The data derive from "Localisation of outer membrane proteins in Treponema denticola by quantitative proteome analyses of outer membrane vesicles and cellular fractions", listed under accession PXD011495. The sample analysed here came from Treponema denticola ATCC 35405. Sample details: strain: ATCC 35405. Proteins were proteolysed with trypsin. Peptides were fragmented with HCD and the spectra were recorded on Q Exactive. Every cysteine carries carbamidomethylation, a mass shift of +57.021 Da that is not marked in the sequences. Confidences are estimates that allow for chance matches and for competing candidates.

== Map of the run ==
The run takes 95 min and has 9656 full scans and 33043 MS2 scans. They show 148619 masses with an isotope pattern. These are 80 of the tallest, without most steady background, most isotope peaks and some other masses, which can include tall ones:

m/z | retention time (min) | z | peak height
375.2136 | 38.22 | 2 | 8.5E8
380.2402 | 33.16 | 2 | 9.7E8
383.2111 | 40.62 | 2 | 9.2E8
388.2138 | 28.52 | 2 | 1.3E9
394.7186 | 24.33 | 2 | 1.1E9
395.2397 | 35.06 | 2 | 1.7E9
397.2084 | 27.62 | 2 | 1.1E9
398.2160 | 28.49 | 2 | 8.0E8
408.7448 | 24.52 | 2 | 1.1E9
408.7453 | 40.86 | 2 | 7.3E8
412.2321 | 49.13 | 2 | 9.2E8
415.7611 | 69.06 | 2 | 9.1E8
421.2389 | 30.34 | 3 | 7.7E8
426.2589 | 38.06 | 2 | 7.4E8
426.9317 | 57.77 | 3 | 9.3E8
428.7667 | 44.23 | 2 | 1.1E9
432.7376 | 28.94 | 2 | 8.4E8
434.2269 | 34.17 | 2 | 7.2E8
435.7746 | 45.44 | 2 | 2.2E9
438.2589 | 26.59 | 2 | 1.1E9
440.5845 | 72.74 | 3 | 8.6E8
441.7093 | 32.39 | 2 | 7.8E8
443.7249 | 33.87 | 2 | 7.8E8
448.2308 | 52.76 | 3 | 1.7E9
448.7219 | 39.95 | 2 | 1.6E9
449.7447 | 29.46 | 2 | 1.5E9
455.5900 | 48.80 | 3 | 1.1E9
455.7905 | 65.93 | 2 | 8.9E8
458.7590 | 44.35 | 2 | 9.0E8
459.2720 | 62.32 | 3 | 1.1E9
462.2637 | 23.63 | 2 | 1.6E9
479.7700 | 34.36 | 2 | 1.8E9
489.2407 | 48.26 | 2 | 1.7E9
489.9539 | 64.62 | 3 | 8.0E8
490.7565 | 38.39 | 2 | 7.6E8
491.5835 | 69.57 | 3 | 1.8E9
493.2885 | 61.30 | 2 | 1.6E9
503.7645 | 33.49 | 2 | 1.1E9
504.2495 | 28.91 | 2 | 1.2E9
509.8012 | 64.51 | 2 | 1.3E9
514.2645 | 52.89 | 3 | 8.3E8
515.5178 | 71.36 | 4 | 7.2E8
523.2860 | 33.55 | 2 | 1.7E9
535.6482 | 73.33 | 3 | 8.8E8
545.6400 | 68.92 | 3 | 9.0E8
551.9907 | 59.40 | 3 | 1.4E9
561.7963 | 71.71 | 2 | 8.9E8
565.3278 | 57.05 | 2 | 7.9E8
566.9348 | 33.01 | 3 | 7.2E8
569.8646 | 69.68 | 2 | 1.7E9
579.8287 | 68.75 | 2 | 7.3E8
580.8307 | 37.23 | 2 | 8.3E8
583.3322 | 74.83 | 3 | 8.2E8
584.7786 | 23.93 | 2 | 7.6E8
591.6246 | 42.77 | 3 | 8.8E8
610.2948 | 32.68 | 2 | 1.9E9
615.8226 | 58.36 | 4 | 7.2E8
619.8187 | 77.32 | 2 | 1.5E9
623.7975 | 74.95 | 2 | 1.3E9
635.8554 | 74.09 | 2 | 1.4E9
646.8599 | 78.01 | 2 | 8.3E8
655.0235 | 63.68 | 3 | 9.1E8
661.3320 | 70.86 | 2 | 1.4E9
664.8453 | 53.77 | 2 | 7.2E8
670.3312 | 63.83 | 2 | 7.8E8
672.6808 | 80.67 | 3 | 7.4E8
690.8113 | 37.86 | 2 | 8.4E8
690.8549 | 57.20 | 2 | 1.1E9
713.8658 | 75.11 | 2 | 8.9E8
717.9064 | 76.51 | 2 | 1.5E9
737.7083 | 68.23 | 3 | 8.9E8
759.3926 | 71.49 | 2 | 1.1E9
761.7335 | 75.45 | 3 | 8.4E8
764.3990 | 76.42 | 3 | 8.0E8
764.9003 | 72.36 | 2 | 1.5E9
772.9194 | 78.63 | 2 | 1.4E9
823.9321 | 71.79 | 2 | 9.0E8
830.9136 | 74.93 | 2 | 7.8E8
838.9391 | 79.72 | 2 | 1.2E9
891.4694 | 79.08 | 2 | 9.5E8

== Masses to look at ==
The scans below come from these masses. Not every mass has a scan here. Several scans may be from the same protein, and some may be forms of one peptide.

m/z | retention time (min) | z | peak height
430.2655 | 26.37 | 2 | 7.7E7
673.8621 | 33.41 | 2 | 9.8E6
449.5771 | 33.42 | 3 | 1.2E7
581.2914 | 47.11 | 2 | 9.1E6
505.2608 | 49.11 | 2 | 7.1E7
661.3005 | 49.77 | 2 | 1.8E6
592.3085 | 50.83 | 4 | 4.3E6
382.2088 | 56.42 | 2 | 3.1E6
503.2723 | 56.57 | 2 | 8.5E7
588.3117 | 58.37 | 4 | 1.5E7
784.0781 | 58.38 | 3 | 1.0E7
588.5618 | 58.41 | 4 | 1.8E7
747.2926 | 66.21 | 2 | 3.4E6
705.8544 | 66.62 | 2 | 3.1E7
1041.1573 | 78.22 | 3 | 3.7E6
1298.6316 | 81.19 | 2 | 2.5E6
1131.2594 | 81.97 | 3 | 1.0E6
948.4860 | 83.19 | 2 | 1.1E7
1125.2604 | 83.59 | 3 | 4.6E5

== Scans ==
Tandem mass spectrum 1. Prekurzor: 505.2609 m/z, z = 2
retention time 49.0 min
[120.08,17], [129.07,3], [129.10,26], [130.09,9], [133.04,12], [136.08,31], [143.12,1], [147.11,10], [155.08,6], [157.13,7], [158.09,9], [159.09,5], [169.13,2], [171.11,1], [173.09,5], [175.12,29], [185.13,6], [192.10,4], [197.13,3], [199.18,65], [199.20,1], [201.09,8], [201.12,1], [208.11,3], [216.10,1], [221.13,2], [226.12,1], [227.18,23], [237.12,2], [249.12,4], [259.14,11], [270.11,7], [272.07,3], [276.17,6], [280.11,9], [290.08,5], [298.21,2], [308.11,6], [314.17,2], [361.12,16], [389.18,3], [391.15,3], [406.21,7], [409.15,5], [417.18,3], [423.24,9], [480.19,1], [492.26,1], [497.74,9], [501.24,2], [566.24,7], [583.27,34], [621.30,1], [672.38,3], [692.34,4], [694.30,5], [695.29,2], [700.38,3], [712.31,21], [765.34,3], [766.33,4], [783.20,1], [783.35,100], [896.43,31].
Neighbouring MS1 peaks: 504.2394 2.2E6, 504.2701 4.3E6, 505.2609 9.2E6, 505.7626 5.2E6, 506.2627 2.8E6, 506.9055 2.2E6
Putative peptide: ILAECFTR
Reliability: 99%
Fragment ions:
immonium F 120.08
immonium C(cam) 133.04
int LA-28 157.13
y1-17 158.09
int AE-28 173.09
y1 175.12
int LA 185.13
a2 199.18
int AE 201.09
int FT-28 221.13
b2 227.18
int FT 249.12
y2-17 259.14
int EC-18 272.07
y2 276.17
int CF-28 280.11
int EC 290.08
b3 298.21
int CF 308.11
int LAE 314.17
int AEC 361.12
int CFT-18 391.15
y3-17 406.21
int CFT 409.15
y3 423.24
y4-17 566.24
y4 583.27
y5-18 694.30
y5 712.31
y6-18 765.34
y6-17 766.33
y6 783.35
y7 896.43

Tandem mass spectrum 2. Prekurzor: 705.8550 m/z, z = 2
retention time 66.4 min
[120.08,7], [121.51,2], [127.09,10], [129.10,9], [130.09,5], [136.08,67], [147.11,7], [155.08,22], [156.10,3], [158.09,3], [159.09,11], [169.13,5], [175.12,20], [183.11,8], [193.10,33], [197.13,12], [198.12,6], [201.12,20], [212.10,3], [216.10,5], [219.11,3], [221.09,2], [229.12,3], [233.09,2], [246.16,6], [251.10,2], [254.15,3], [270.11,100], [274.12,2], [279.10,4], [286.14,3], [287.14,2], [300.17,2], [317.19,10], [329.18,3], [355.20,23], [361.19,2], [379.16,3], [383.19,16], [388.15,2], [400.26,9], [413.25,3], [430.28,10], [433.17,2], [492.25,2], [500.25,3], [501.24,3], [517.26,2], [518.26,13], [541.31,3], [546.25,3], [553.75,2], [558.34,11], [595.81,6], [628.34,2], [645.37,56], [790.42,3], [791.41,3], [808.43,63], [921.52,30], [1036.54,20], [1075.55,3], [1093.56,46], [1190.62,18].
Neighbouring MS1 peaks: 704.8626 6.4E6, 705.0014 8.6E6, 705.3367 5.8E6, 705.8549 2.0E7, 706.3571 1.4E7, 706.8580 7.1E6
Putative peptide: GYPGDLYSQLAAR
Reliability: 99%
Fragment ions:
int PG-28 127.09
immonium Y 136.08
int PG 155.08
y1-17 158.09
y1 175.12
a2 193.10
int DL-28 201.12
int SQ 216.10
b2 221.09
int DL 229.12
int YS-18 233.09
y2 246.16
int YS 251.10
int PGD 270.11
int GDL 286.14
y3-17 300.17
y3 317.19
int SQL 329.18
int YSQ 379.16
int PGDL 383.19
y4-17 413.25
y4 430.28
int YPGD 433.17
int LYSQ 492.25
y5-17 541.31
int PGDLY 546.25
y5 558.34
y11^2+ 595.81
y6-17 628.34
y6 645.37
y7-18 790.42
y7-17 791.41
y7 808.43
y8 921.52
y9 1036.54
y10-18 1075.55
y10 1093.56
y11 1190.62

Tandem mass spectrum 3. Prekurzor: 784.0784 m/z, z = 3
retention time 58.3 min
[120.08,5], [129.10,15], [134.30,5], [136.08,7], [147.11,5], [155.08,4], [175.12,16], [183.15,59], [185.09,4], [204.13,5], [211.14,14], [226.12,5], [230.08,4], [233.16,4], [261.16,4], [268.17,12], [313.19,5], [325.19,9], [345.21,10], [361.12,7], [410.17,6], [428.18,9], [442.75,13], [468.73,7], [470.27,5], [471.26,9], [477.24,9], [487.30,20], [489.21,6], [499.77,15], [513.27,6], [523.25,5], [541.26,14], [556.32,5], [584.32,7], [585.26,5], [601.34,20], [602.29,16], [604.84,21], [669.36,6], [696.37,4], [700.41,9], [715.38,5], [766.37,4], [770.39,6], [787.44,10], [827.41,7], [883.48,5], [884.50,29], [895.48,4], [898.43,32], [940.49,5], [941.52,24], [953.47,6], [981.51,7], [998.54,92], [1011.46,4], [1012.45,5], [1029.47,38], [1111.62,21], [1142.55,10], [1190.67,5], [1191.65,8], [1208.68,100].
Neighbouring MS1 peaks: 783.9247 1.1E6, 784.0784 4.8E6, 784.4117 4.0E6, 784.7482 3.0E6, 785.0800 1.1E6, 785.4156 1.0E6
Putative peptide: DSGPALKDNMIPIGGPSVNPSKR
Reliability: 99%
Fragment ions:
int GP 155.08
y1 175.12
int IP-28 183.15
int PS 185.09
int IP 211.14
int GPA 226.12
int DN 230.08
int PIG 268.17
int PSK 313.19
int PIGG 325.19
int DNM 361.12
b5-18 410.17
b5 428.18
y8^2+ 442.75
y4-17 470.27
y9^2+ 471.26
y4 487.30
int KDNM 489.21
y10^2+ 499.77
a6 513.27
b6-18 523.25
b6 541.26
y11^2+ 556.32
y5-17 584.32
y5 601.34
y12^2+ 604.84
b7 669.36
y6 700.41
b8-18 766.37
y7 787.44
y8 884.50
b9 898.43
y9 941.52
y10-17 981.51
y10 998.54
b10-18 1011.46
b10-17 1012.45
b10 1029.47
y11 1111.62
b11 1142.55
y12-18 1190.67
y12-17 1191.65
y12 1208.68

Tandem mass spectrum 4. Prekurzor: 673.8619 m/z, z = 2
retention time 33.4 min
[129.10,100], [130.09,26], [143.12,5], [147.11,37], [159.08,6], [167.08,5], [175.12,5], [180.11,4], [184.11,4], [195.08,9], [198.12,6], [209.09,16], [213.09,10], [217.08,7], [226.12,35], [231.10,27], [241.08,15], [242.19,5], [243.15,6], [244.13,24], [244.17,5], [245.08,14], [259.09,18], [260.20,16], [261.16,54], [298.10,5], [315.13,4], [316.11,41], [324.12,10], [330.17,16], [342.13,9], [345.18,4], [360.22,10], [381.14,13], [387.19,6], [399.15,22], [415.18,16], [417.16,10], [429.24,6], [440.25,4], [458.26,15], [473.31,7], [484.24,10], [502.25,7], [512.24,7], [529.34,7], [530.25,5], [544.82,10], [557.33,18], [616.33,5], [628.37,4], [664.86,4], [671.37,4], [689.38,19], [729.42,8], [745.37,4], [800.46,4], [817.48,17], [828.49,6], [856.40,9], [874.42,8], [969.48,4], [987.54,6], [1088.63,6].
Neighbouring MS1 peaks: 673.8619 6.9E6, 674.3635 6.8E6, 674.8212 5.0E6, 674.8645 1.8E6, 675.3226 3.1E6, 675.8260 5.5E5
Putative peptide: EETGIKSELVNK
Reliability: 99%
Fragment ions:
y1-18 129.10
y1-17 130.09
y1 147.11
int TG 159.08
int SE 217.08
a2 231.10
b2-18 241.08
int IK 242.19
y2-18 243.15
y2-17 244.13
b2 259.09
y2 261.16
int SEL 330.17
b3-18 342.13
int KSE 345.18
y3 360.22
b4-18 399.15
b4 417.16
int SELV 429.24
int IKSE 458.26
y4 473.31
a5 502.25
b5-18 512.24
b5 530.25
y10^2+ 544.82
parent-18^2+ 664.86
y6-18 671.37
y6 689.38
b7 745.37
y7-17 800.46
y7 817.48
b8-18 856.40
b8 874.42
b9-18 969.48
y10 1088.63

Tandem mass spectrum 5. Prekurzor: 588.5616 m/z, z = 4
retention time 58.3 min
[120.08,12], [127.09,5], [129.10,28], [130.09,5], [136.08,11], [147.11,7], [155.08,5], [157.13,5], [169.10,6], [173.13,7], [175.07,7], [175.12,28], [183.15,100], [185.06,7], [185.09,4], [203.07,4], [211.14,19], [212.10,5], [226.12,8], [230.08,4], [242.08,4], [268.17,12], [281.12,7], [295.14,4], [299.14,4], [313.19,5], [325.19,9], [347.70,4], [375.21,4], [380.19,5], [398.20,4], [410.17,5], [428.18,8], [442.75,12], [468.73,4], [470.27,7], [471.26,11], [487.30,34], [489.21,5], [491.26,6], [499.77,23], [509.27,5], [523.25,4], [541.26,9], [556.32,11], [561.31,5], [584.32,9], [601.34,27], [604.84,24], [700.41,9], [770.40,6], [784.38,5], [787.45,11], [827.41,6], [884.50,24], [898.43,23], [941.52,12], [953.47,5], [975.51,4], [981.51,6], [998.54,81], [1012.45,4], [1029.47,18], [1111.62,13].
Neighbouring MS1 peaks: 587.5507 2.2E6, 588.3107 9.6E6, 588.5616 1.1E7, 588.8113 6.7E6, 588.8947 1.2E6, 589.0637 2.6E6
Putative peptide: DSGPALKDNMIPIGGPSVNPSKR picked at isotope +1
Reliability: 99%
Fragment ions:
int GP-28 127.09
int GP 155.08
int PA 169.10
a2 175.07
y1 175.12
int IP-28 183.15
b2-18 185.06
int PS 185.09
b2 203.07
int IP 211.14
int NP 212.10
int GPA 226.12
int DN 230.08
b3-18 242.08
int PIG 268.17
int NPS-18 281.12
int NPS 299.14
int PSK 313.19
int PIGG 325.19
int PSVN 398.20
b5-18 410.17
b5 428.18
y8^2+ 442.75
y4-17 470.27
y9^2+ 471.26
y4 487.30
int KDNM 489.21
y10-17^2+ 491.26
y10^2+ 499.77
int PIGGPS 509.27
b6-18 523.25
b6 541.26
y11^2+ 556.32
y5-17 584.32
y5 601.34
y12^2+ 604.84
y6 700.41
b8 784.38
y7 787.45
y8 884.50
b9 898.43
y9 941.52
y10-17 981.51
y10 998.54
b10-17 1012.45
b10 1029.47
y11 1111.62

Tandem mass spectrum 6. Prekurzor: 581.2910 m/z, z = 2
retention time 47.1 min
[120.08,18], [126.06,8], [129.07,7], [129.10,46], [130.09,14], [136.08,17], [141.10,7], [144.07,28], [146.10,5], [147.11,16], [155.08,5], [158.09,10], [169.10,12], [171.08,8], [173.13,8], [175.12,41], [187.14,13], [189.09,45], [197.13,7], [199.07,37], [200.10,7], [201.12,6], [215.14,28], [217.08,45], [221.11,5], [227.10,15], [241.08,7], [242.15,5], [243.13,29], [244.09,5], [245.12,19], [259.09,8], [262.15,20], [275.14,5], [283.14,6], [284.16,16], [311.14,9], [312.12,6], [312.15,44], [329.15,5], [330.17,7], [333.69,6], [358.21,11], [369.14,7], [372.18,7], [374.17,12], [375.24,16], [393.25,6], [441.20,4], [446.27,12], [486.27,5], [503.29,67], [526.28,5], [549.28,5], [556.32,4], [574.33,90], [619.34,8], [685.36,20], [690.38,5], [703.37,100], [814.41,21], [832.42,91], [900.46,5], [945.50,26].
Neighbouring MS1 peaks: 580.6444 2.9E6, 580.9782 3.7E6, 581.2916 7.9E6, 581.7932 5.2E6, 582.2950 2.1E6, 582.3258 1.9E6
Putative peptide: DTLEEAGALSR
Reliability: 99%
Fragment ions:
int AG 129.07
y1-17 158.09
int LS-28 173.13
y1 175.12
int TL-28 187.14
a2 189.09
int TL-18 197.13
b2-18 199.07
int AGA 200.10
int LS 201.12
int TL 215.14
b2 217.08
int EE-18 241.08
int GAL 242.15
int LE 243.13
y2-17 245.12
int EE 259.09
y2 262.15
b3-18 312.15
int EAGA 329.15
b3 330.17
y3-17 358.21
int LEE 372.18
y3 375.24
b4-18 441.20
y4 446.27
y5-17 486.27
y5 503.29
y6-18 556.32
y6 574.33
y7-18 685.36
y7 703.37
y8-18 814.41
y8 832.42
y9 945.50

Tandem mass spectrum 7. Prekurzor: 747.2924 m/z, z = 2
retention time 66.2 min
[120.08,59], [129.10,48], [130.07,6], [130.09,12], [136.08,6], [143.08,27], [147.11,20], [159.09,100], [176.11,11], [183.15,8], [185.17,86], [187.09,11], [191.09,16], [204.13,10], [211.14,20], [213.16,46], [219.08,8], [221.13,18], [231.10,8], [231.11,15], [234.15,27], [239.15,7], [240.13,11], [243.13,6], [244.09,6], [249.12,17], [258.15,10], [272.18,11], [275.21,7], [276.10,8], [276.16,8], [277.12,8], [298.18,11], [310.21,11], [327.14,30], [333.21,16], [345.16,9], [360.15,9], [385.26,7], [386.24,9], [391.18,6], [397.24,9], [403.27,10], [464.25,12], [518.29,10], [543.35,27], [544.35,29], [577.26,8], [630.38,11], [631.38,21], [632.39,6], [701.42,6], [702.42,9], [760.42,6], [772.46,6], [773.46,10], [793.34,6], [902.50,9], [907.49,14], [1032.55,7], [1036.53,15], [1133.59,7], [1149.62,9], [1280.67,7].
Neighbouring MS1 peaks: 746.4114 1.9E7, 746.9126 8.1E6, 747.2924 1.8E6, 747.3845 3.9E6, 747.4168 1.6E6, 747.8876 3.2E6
Putative peptide: SMGFMM[Oxidation]SEWDEK
Reliability: 60%
Not ruled out: SMGFM[Oxidation]MSEWDEK (prob. 40%)
The peaks do not settle the modification site.
Fragment ions (top candidate):
immonium F 120.08
y1-18 129.10
y1-17 130.09
y1 147.11
immonium W 159.09
a2 191.09
b2 219.08
y2-18 258.15
b3 276.10
y2 276.16
y3 391.18
y4 577.26
y6 793.34
Probably mixed in: VIFTEEAASPLVSK/2 at m/z 745.91, with b2 213.16, y2 234.15, y3 333.21, y5 543.35, y6 630.38, y7 701.42, y8 772.46

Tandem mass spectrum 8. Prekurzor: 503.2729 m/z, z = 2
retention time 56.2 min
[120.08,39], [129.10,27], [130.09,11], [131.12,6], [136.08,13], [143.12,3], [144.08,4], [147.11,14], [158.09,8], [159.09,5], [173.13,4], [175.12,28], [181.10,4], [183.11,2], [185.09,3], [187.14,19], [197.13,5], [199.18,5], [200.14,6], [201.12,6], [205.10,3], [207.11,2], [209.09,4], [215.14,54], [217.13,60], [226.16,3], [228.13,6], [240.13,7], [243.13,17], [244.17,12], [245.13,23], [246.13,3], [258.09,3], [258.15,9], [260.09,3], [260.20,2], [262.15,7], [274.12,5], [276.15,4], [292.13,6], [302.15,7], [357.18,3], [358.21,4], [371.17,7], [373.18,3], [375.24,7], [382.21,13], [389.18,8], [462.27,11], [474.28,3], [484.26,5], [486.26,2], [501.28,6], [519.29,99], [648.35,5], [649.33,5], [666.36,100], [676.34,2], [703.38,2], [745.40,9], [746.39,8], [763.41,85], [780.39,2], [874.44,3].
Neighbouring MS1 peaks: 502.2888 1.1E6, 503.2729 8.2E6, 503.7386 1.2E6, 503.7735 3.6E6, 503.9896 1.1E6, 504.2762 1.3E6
Putative peptide: IEPFGSLSR
Reliability: 99%
Fragment ions:
immonium F 120.08
y1-17 158.09
int SL-28 173.13
y1 175.12
int SL-18 183.11
int SL 201.12
int FG 205.10
a2 215.14
int GSL-18 240.13
b2 243.13
y2-17 245.13
int GSL 258.15
y2 262.15
int FGS-18 274.12
int FGS 292.13
int PFG 302.15
y3-17 358.21
y3 375.24
y7^2+ 382.21
int PFGS 389.18
y4 462.27
y5-18 501.28
y5 519.29
y6-18 648.35
y6-17 649.33
y6 666.36
y7-18 745.40
y7-17 746.39
y7 763.41
y8-18 874.44

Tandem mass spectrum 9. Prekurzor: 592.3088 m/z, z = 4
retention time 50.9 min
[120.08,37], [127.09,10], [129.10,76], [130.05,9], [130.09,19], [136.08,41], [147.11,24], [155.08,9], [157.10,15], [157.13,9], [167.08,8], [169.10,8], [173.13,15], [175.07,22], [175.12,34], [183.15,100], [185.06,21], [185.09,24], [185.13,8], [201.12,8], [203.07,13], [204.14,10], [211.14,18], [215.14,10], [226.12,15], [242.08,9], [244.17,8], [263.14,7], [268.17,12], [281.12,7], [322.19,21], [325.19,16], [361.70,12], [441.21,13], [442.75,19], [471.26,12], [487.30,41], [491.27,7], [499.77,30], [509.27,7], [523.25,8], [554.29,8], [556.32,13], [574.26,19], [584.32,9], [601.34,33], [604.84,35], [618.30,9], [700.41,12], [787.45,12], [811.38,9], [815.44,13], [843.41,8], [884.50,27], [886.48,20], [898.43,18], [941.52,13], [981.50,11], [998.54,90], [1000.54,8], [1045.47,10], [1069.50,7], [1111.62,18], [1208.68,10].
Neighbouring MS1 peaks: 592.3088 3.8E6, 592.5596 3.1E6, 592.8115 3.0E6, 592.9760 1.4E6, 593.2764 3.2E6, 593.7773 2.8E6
Compared with scan 3, this peptide measures about 15.99 Da heavier. Recurring here: that scan's y9, y9^2+, y10, y10^2+, y11, y11^2+, y12 and y12^2+. Shifted by that mass: scan 3's b10 to 1045.47.
Putative peptide: DSGPALKDNM[Oxidation]IPIGGPSVNPSKR
Reliability: 99%
Fragment ions:
int GP-28 127.09
int GP 155.08
int PS-28 157.10
int AL-28 157.13
int PS-18 167.08
int PA 169.10
a2 175.07
y1 175.12
int IP-28 183.15
b2-18 185.06
int PS 185.09
int AL 185.13
b2 203.07
int IP 211.14
int GPA 226.12
b3-18 242.08
int PIG 268.17
int PIGG 325.19
y8^2+ 442.75
y9^2+ 471.26
y4 487.30
y10^2+ 499.77
int PIGGPS 509.27
y11^2+ 556.32
y5-17 584.32
y5 601.34
y12^2+ 604.84
y6 700.41
y7 787.45
y8 884.50
b9 898.43
y9 941.52
y10 998.54
b10 1045.47
y11 1111.62
y12 1208.68

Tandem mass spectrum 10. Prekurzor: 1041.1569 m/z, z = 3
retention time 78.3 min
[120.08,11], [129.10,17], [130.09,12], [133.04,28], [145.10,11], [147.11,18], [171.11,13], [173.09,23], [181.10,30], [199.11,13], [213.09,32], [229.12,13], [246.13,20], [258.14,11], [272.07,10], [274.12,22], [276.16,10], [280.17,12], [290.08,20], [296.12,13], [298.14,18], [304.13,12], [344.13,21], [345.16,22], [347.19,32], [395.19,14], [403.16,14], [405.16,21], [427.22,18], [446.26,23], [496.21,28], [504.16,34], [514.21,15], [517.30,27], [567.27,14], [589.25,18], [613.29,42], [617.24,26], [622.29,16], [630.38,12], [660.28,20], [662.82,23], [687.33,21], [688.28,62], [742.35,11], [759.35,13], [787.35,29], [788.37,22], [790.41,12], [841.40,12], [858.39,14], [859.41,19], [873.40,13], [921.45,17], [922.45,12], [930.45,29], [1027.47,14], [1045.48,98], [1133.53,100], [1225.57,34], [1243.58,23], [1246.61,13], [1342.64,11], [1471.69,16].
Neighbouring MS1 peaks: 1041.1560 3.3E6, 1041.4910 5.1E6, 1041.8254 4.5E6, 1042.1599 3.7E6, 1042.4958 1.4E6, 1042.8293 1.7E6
Putative peptide: TAMFVHTAADPTVECLMIPDMCLAVAEK
Reliability: 99%
Fragment ions:
immonium F 120.08
y1-18 129.10
y1-17 130.09
immonium C(cam) 133.04
a2 145.10
y1 147.11
int AV 171.11
b2 173.09
int PT-18 181.10
int PT 199.11
int DP 213.09
int VE 229.12
int CL-28 246.13
y2-18 258.14
int EC-18 272.07
int CL 274.12
y2 276.16
int EC 290.08
b3 304.13
int PDM 344.13
int CLA 345.16
y3 347.19
int ECL 403.16
int CLM 405.16
int PTVE 427.22
y4 446.26
int PDMC 504.16
y5 517.30
y10^2+ 567.27
b12-18^2+ 613.29
int PDMCL 617.24
b12^2+ 622.29
y6 630.38
b13-18^2+ 662.82
b6 687.33
int PDMCLA 688.28
b7 788.37
y7 790.41
b8-18 841.40
b8 859.41
y8 921.45
b9 930.45
b10-18 1027.47
b10 1045.48
y10 1133.53
b12-18 1225.57
b12 1243.58
y11 1246.61
b13 1342.64
b14 1471.69

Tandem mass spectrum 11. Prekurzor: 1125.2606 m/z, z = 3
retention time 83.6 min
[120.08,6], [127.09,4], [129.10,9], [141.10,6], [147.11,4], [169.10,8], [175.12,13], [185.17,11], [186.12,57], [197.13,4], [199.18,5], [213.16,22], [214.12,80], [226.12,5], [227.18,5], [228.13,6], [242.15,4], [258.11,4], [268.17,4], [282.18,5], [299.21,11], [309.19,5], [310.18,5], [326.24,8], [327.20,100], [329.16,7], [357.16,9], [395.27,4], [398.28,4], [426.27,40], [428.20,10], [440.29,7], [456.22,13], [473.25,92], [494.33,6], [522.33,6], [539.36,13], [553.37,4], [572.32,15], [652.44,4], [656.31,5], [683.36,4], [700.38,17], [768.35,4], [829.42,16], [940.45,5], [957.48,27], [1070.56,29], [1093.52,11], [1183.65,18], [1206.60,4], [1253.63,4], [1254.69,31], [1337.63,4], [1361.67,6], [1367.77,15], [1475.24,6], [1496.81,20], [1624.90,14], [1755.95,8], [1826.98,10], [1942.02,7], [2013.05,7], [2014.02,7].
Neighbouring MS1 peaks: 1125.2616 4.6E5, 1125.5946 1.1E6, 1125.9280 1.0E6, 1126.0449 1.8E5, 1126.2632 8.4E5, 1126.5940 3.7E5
Putative peptide: NVLVLLTDMTNFADAMKEIAIIQEQVPSNR
Reliability: 99%
Fragment ions:
immonium F 120.08
y1 175.12
int VL-28 185.17
a2 186.12
int VP 197.13
int LL-28 199.18
int VL 213.16
b2 214.12
int LL 227.18
int QV 228.13
int IQ 242.15
int QE 258.11
a3 299.21
b3-18 309.19
b3-17 310.18
int LVL 326.24
b3 327.20
a4 398.28
b4 426.27
y4-17 456.22
y4 473.25
b5-17 522.33
b5 539.36
y5 572.32
b6 652.44
y6 700.38
y7 829.42
y8-17 940.45
y8 957.48
y9 1070.56
y10 1183.65
y22^2+ 1253.63
y11 1254.69
y24^2+ 1361.67
y12 1367.77
y13 1496.81
y14 1624.90
y15 1755.95
y16 1826.98
y17 1942.02
y18 2013.05

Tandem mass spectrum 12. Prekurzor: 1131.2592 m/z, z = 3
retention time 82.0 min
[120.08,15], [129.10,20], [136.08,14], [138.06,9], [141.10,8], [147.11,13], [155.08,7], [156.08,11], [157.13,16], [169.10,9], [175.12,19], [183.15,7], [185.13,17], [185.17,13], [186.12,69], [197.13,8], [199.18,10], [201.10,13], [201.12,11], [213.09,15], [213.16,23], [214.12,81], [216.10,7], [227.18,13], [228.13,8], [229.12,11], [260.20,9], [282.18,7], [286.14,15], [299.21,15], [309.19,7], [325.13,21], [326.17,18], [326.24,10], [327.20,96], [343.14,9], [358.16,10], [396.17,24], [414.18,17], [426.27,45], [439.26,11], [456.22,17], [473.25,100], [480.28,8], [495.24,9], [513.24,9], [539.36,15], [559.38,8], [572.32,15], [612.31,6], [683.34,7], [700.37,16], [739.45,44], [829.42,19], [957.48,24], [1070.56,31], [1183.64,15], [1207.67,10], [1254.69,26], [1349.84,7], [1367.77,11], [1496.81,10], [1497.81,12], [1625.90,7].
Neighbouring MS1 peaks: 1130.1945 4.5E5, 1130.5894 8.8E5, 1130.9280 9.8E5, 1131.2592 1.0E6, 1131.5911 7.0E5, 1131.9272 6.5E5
Putative peptide: NVLVLLTDM[Oxidation]TNFADAMKEIAIIQEQVPSNR picked at isotope +2
Reliability: 55%
Not ruled out: NVLVLLTDMTNFADAM[Oxidation]KEIAIIQEQVPSNR picked at isotope +2 (prob. 45%)
The peaks do not settle the modification site.
Fragment ions (top candidate):
immonium F 120.08
int IA-28 157.13
y1 175.12
int IA 185.13
int VL-28 185.17
a2 186.12
int VP 197.13
int LL-28 199.18
int VL 213.16
b2 214.12
int TN 216.10
int LL 227.18
int QV 228.13
a3 299.21
b3-18 309.19
int LVL 326.24
b3 327.20
b4 426.27
y4-17 456.22
y4 473.25
b5 539.36
y5 572.32
y6-17 683.34
y6 700.37
y7 829.42
y8 957.48
y9 1070.56
y10 1183.64
y11 1254.69
y12 1367.77
y13 1496.81
y13 iso1 1497.81

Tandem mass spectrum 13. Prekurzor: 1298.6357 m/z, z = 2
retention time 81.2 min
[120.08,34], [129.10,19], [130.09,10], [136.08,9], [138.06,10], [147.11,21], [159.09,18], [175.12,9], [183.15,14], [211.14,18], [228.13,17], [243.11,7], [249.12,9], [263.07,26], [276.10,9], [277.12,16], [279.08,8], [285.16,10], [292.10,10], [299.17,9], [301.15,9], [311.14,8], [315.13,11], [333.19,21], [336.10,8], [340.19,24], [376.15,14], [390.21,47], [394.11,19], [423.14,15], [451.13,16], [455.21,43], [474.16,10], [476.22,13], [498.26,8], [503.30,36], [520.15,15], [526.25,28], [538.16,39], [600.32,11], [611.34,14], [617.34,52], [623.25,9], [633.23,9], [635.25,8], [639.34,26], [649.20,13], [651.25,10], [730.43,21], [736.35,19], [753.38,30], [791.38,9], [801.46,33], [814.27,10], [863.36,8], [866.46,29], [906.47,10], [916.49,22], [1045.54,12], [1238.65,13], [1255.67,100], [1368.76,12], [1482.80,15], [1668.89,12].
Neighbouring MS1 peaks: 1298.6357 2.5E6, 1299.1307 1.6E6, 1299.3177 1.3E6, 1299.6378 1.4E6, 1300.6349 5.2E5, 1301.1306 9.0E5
Putative peptide: FESGMM[Oxidation]DLSVNIPLEDALNLGWK picked at isotope +1
Reliability: 60%
Not ruled out: FESGM[Oxidation]MDLSVNIPLEDALNLGWK picked at isotope +1 (prob. 35%)
The peaks do not settle the modification site.
Fragment ions (top candidate):
immonium F 120.08
y1-18 129.10
y1-17 130.09
y1 147.11
immonium W 159.09
int IP-28 183.15
int IP 211.14
int NI 228.13
a2 249.12
int M[Oxidation]D 263.07
int SGM 276.10
b2 277.12
int MM[Oxidation] 279.08
int NLG 285.16
int ALN 299.17
int SVN 301.15
y2 333.19
int GMM[Oxidation] 336.10
int PLE 340.19
int M[Oxidation]DL 376.15
y3 390.21
int MM[Oxidation]D 394.11
int SGMM[Oxidation] 423.14
int GMM[Oxidation]D 451.13
int PLED 455.21
y4 503.30
int PLEDA 526.25
y5-17 600.32
y5 617.34
b6-64 635.25
int PLEDAL 639.34
y6 730.43
y7 801.46
b7 814.27
b8-64 863.36
y8 916.49
y9 1045.54
y11-17 1238.65
y11 1255.67
y12 1368.76
y13 1482.80
y15 1668.89

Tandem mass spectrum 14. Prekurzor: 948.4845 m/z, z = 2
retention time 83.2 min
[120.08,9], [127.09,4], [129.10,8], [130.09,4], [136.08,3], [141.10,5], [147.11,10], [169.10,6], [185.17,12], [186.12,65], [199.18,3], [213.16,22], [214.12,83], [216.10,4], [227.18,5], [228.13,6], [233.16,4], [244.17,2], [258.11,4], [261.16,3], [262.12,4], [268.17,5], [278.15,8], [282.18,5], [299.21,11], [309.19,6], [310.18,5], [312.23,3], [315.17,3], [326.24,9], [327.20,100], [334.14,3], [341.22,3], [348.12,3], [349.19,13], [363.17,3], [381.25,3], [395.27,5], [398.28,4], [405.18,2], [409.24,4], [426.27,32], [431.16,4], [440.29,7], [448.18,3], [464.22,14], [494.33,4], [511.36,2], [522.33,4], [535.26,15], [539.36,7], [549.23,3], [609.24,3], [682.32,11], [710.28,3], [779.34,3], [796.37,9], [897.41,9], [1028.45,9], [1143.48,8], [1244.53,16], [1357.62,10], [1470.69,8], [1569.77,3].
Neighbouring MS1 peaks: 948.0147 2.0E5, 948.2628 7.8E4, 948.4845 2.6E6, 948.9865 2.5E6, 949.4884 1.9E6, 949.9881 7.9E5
Compared with scan 11, this peptide measures about 1477.81 Da lighter. Recurring here: that scan's b2, b3, b4 and b5. Shifted by that mass: scan 11's y17 to 464.22 (y4 here), y18 to 535.26 (y5 here).
Putative peptide: NVLVLLTDMTNFADAMK
Reliability: 99%
Fragment ions:
immonium F 120.08
y1-18 129.10
y1-17 130.09
y1 147.11
int VL-28 185.17
a2 186.12
int LL-28 199.18
int VL 213.16
b2 214.12
int TN 216.10
int LL 227.18
int ADA 258.11
int NF 262.12
y2 278.15
a3 299.21
b3-18 309.19
b3-17 310.18
int VLV 312.23
int LVL 326.24
b3 327.20
int FAD 334.14
int TDM 348.12
y3 349.19
int TNF 363.17
a4 398.28
int FADA 405.18
b4-17 409.24
b4 426.27
int NFAD 448.18
y4 464.22
a5 511.36
b5-17 522.33
y5 535.26
b5 539.36
y6 682.32
y7-17 779.34
y7 796.37
y8 897.41
y9 1028.45
y10 1143.48
y11 1244.53
y12 1357.62
y13 1470.69
y14 1569.77

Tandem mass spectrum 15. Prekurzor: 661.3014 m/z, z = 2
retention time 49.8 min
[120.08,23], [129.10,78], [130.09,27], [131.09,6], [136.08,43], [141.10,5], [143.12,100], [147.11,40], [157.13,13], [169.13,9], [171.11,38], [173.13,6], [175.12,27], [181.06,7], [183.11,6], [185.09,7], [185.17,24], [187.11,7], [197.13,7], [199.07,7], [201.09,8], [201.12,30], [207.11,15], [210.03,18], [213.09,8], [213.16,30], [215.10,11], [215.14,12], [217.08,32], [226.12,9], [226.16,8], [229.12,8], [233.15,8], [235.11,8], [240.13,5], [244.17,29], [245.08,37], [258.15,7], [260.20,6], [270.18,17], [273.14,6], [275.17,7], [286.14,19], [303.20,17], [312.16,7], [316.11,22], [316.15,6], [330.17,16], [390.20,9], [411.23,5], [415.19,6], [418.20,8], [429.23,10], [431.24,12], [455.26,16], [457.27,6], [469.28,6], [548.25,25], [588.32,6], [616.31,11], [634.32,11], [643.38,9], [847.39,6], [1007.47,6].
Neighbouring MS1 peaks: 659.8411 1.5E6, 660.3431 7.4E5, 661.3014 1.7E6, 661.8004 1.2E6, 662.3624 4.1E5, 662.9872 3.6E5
Putative peptide: no peptide assigned

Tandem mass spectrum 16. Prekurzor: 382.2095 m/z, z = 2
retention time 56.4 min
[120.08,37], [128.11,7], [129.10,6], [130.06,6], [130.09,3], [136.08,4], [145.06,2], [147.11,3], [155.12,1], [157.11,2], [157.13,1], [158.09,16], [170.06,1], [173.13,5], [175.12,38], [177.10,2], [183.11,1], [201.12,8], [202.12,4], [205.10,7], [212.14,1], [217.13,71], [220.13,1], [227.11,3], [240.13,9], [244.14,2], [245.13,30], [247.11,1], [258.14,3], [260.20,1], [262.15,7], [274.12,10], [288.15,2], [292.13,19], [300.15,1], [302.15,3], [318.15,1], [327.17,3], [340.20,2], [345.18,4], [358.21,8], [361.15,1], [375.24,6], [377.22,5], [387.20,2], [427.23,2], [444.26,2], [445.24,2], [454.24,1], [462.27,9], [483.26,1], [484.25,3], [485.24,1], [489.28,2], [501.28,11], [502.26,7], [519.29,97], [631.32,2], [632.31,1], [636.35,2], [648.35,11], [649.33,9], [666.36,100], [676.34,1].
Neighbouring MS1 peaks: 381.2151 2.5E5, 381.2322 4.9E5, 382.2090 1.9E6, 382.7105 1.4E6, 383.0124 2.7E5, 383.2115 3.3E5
Relative to scan 8, this peptide measures about 242.13 Da lighter. Recurring here: scan 8's y1, y2, y3, y4, y5 and y6.
Putative peptide: PFGSLSR
Reliability: 99%
Fragment ions:
immonium F 120.08
int GS 145.06
y1-18 157.11
y1-17 158.09
int SL-28 173.13
y1 175.12
int FG-28 177.10
int SL-18 183.11
int SL 201.12
int FG 205.10
a2 217.13
int GSL-18 240.13
y2-18 244.14
b2 245.13
int GSL 258.14
y2 262.15
int FGS-18 274.12
int SLS 288.15
int FGS 292.13
b3 302.15
int GSLS 345.18
y3-17 358.21
y3 375.24
y4-18 444.26
y4-17 445.24
y4 462.27
b5-18 484.25
y5-18 501.28
b5 502.26
y5 519.29
y6-18 648.35
y6-17 649.33
y6 666.36

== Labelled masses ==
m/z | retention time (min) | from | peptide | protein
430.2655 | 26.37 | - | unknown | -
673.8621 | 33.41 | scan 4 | EETGIKSELVNK | atpB
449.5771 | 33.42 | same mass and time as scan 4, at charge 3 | EETGIKSELVNK | atpB
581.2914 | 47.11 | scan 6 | DTLEEAGALSR | atpB
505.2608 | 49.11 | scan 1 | ILAECFTR | atpB
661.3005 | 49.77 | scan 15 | unknown | -
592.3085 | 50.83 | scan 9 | DSGPALKDNM[Oxidation]IPIGGPSVNPSKR | atpB
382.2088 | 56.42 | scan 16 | PFGSLSR | atpB
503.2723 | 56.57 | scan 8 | IEPFGSLSR | atpB
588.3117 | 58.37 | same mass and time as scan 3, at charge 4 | DSGPALKDNMIPIGGPSVNPSKR | atpB
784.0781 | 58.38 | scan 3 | DSGPALKDNMIPIGGPSVNPSKR | atpB
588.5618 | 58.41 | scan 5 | DSGPALKDNMIPIGGPSVNPSKR picked at isotope +1 | atpB
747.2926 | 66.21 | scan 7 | SMGFMM[Oxidation]SEWDEK (site uncertain) | atpB
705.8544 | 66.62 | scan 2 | GYPGDLYSQLAAR | atpB
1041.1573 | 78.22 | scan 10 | TAMFVHTAADPTVECLMIPDMCLAVAEK | atpB
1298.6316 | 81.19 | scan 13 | FESGMM[Oxidation]DLSVNIPLEDALNLGWK picked at isotope +1 (site uncertain) | atpB
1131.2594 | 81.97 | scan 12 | NVLVLLTDM[Oxidation]TNFADAMKEIAIIQEQVPSNR picked at isotope +2 (site uncertain) | atpB
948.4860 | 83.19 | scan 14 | NVLVLLTDMTNFADAMK | atpB
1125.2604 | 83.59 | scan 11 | NVLVLLTDMTNFADAMKEIAIIQEQVPSNR | atpB

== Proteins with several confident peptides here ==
- Scans 1, 2, 3, 4, 5, 6, 7, 8, 9, 10, 11, 12, 13, 14 and 16: 12 peptides of V-type ATP synthase beta chain (atpB, Q73M29). These scans cover residues 95-117, 186-224, 231-273, 322-330, 365-376 and 384-426 of its 431 residues.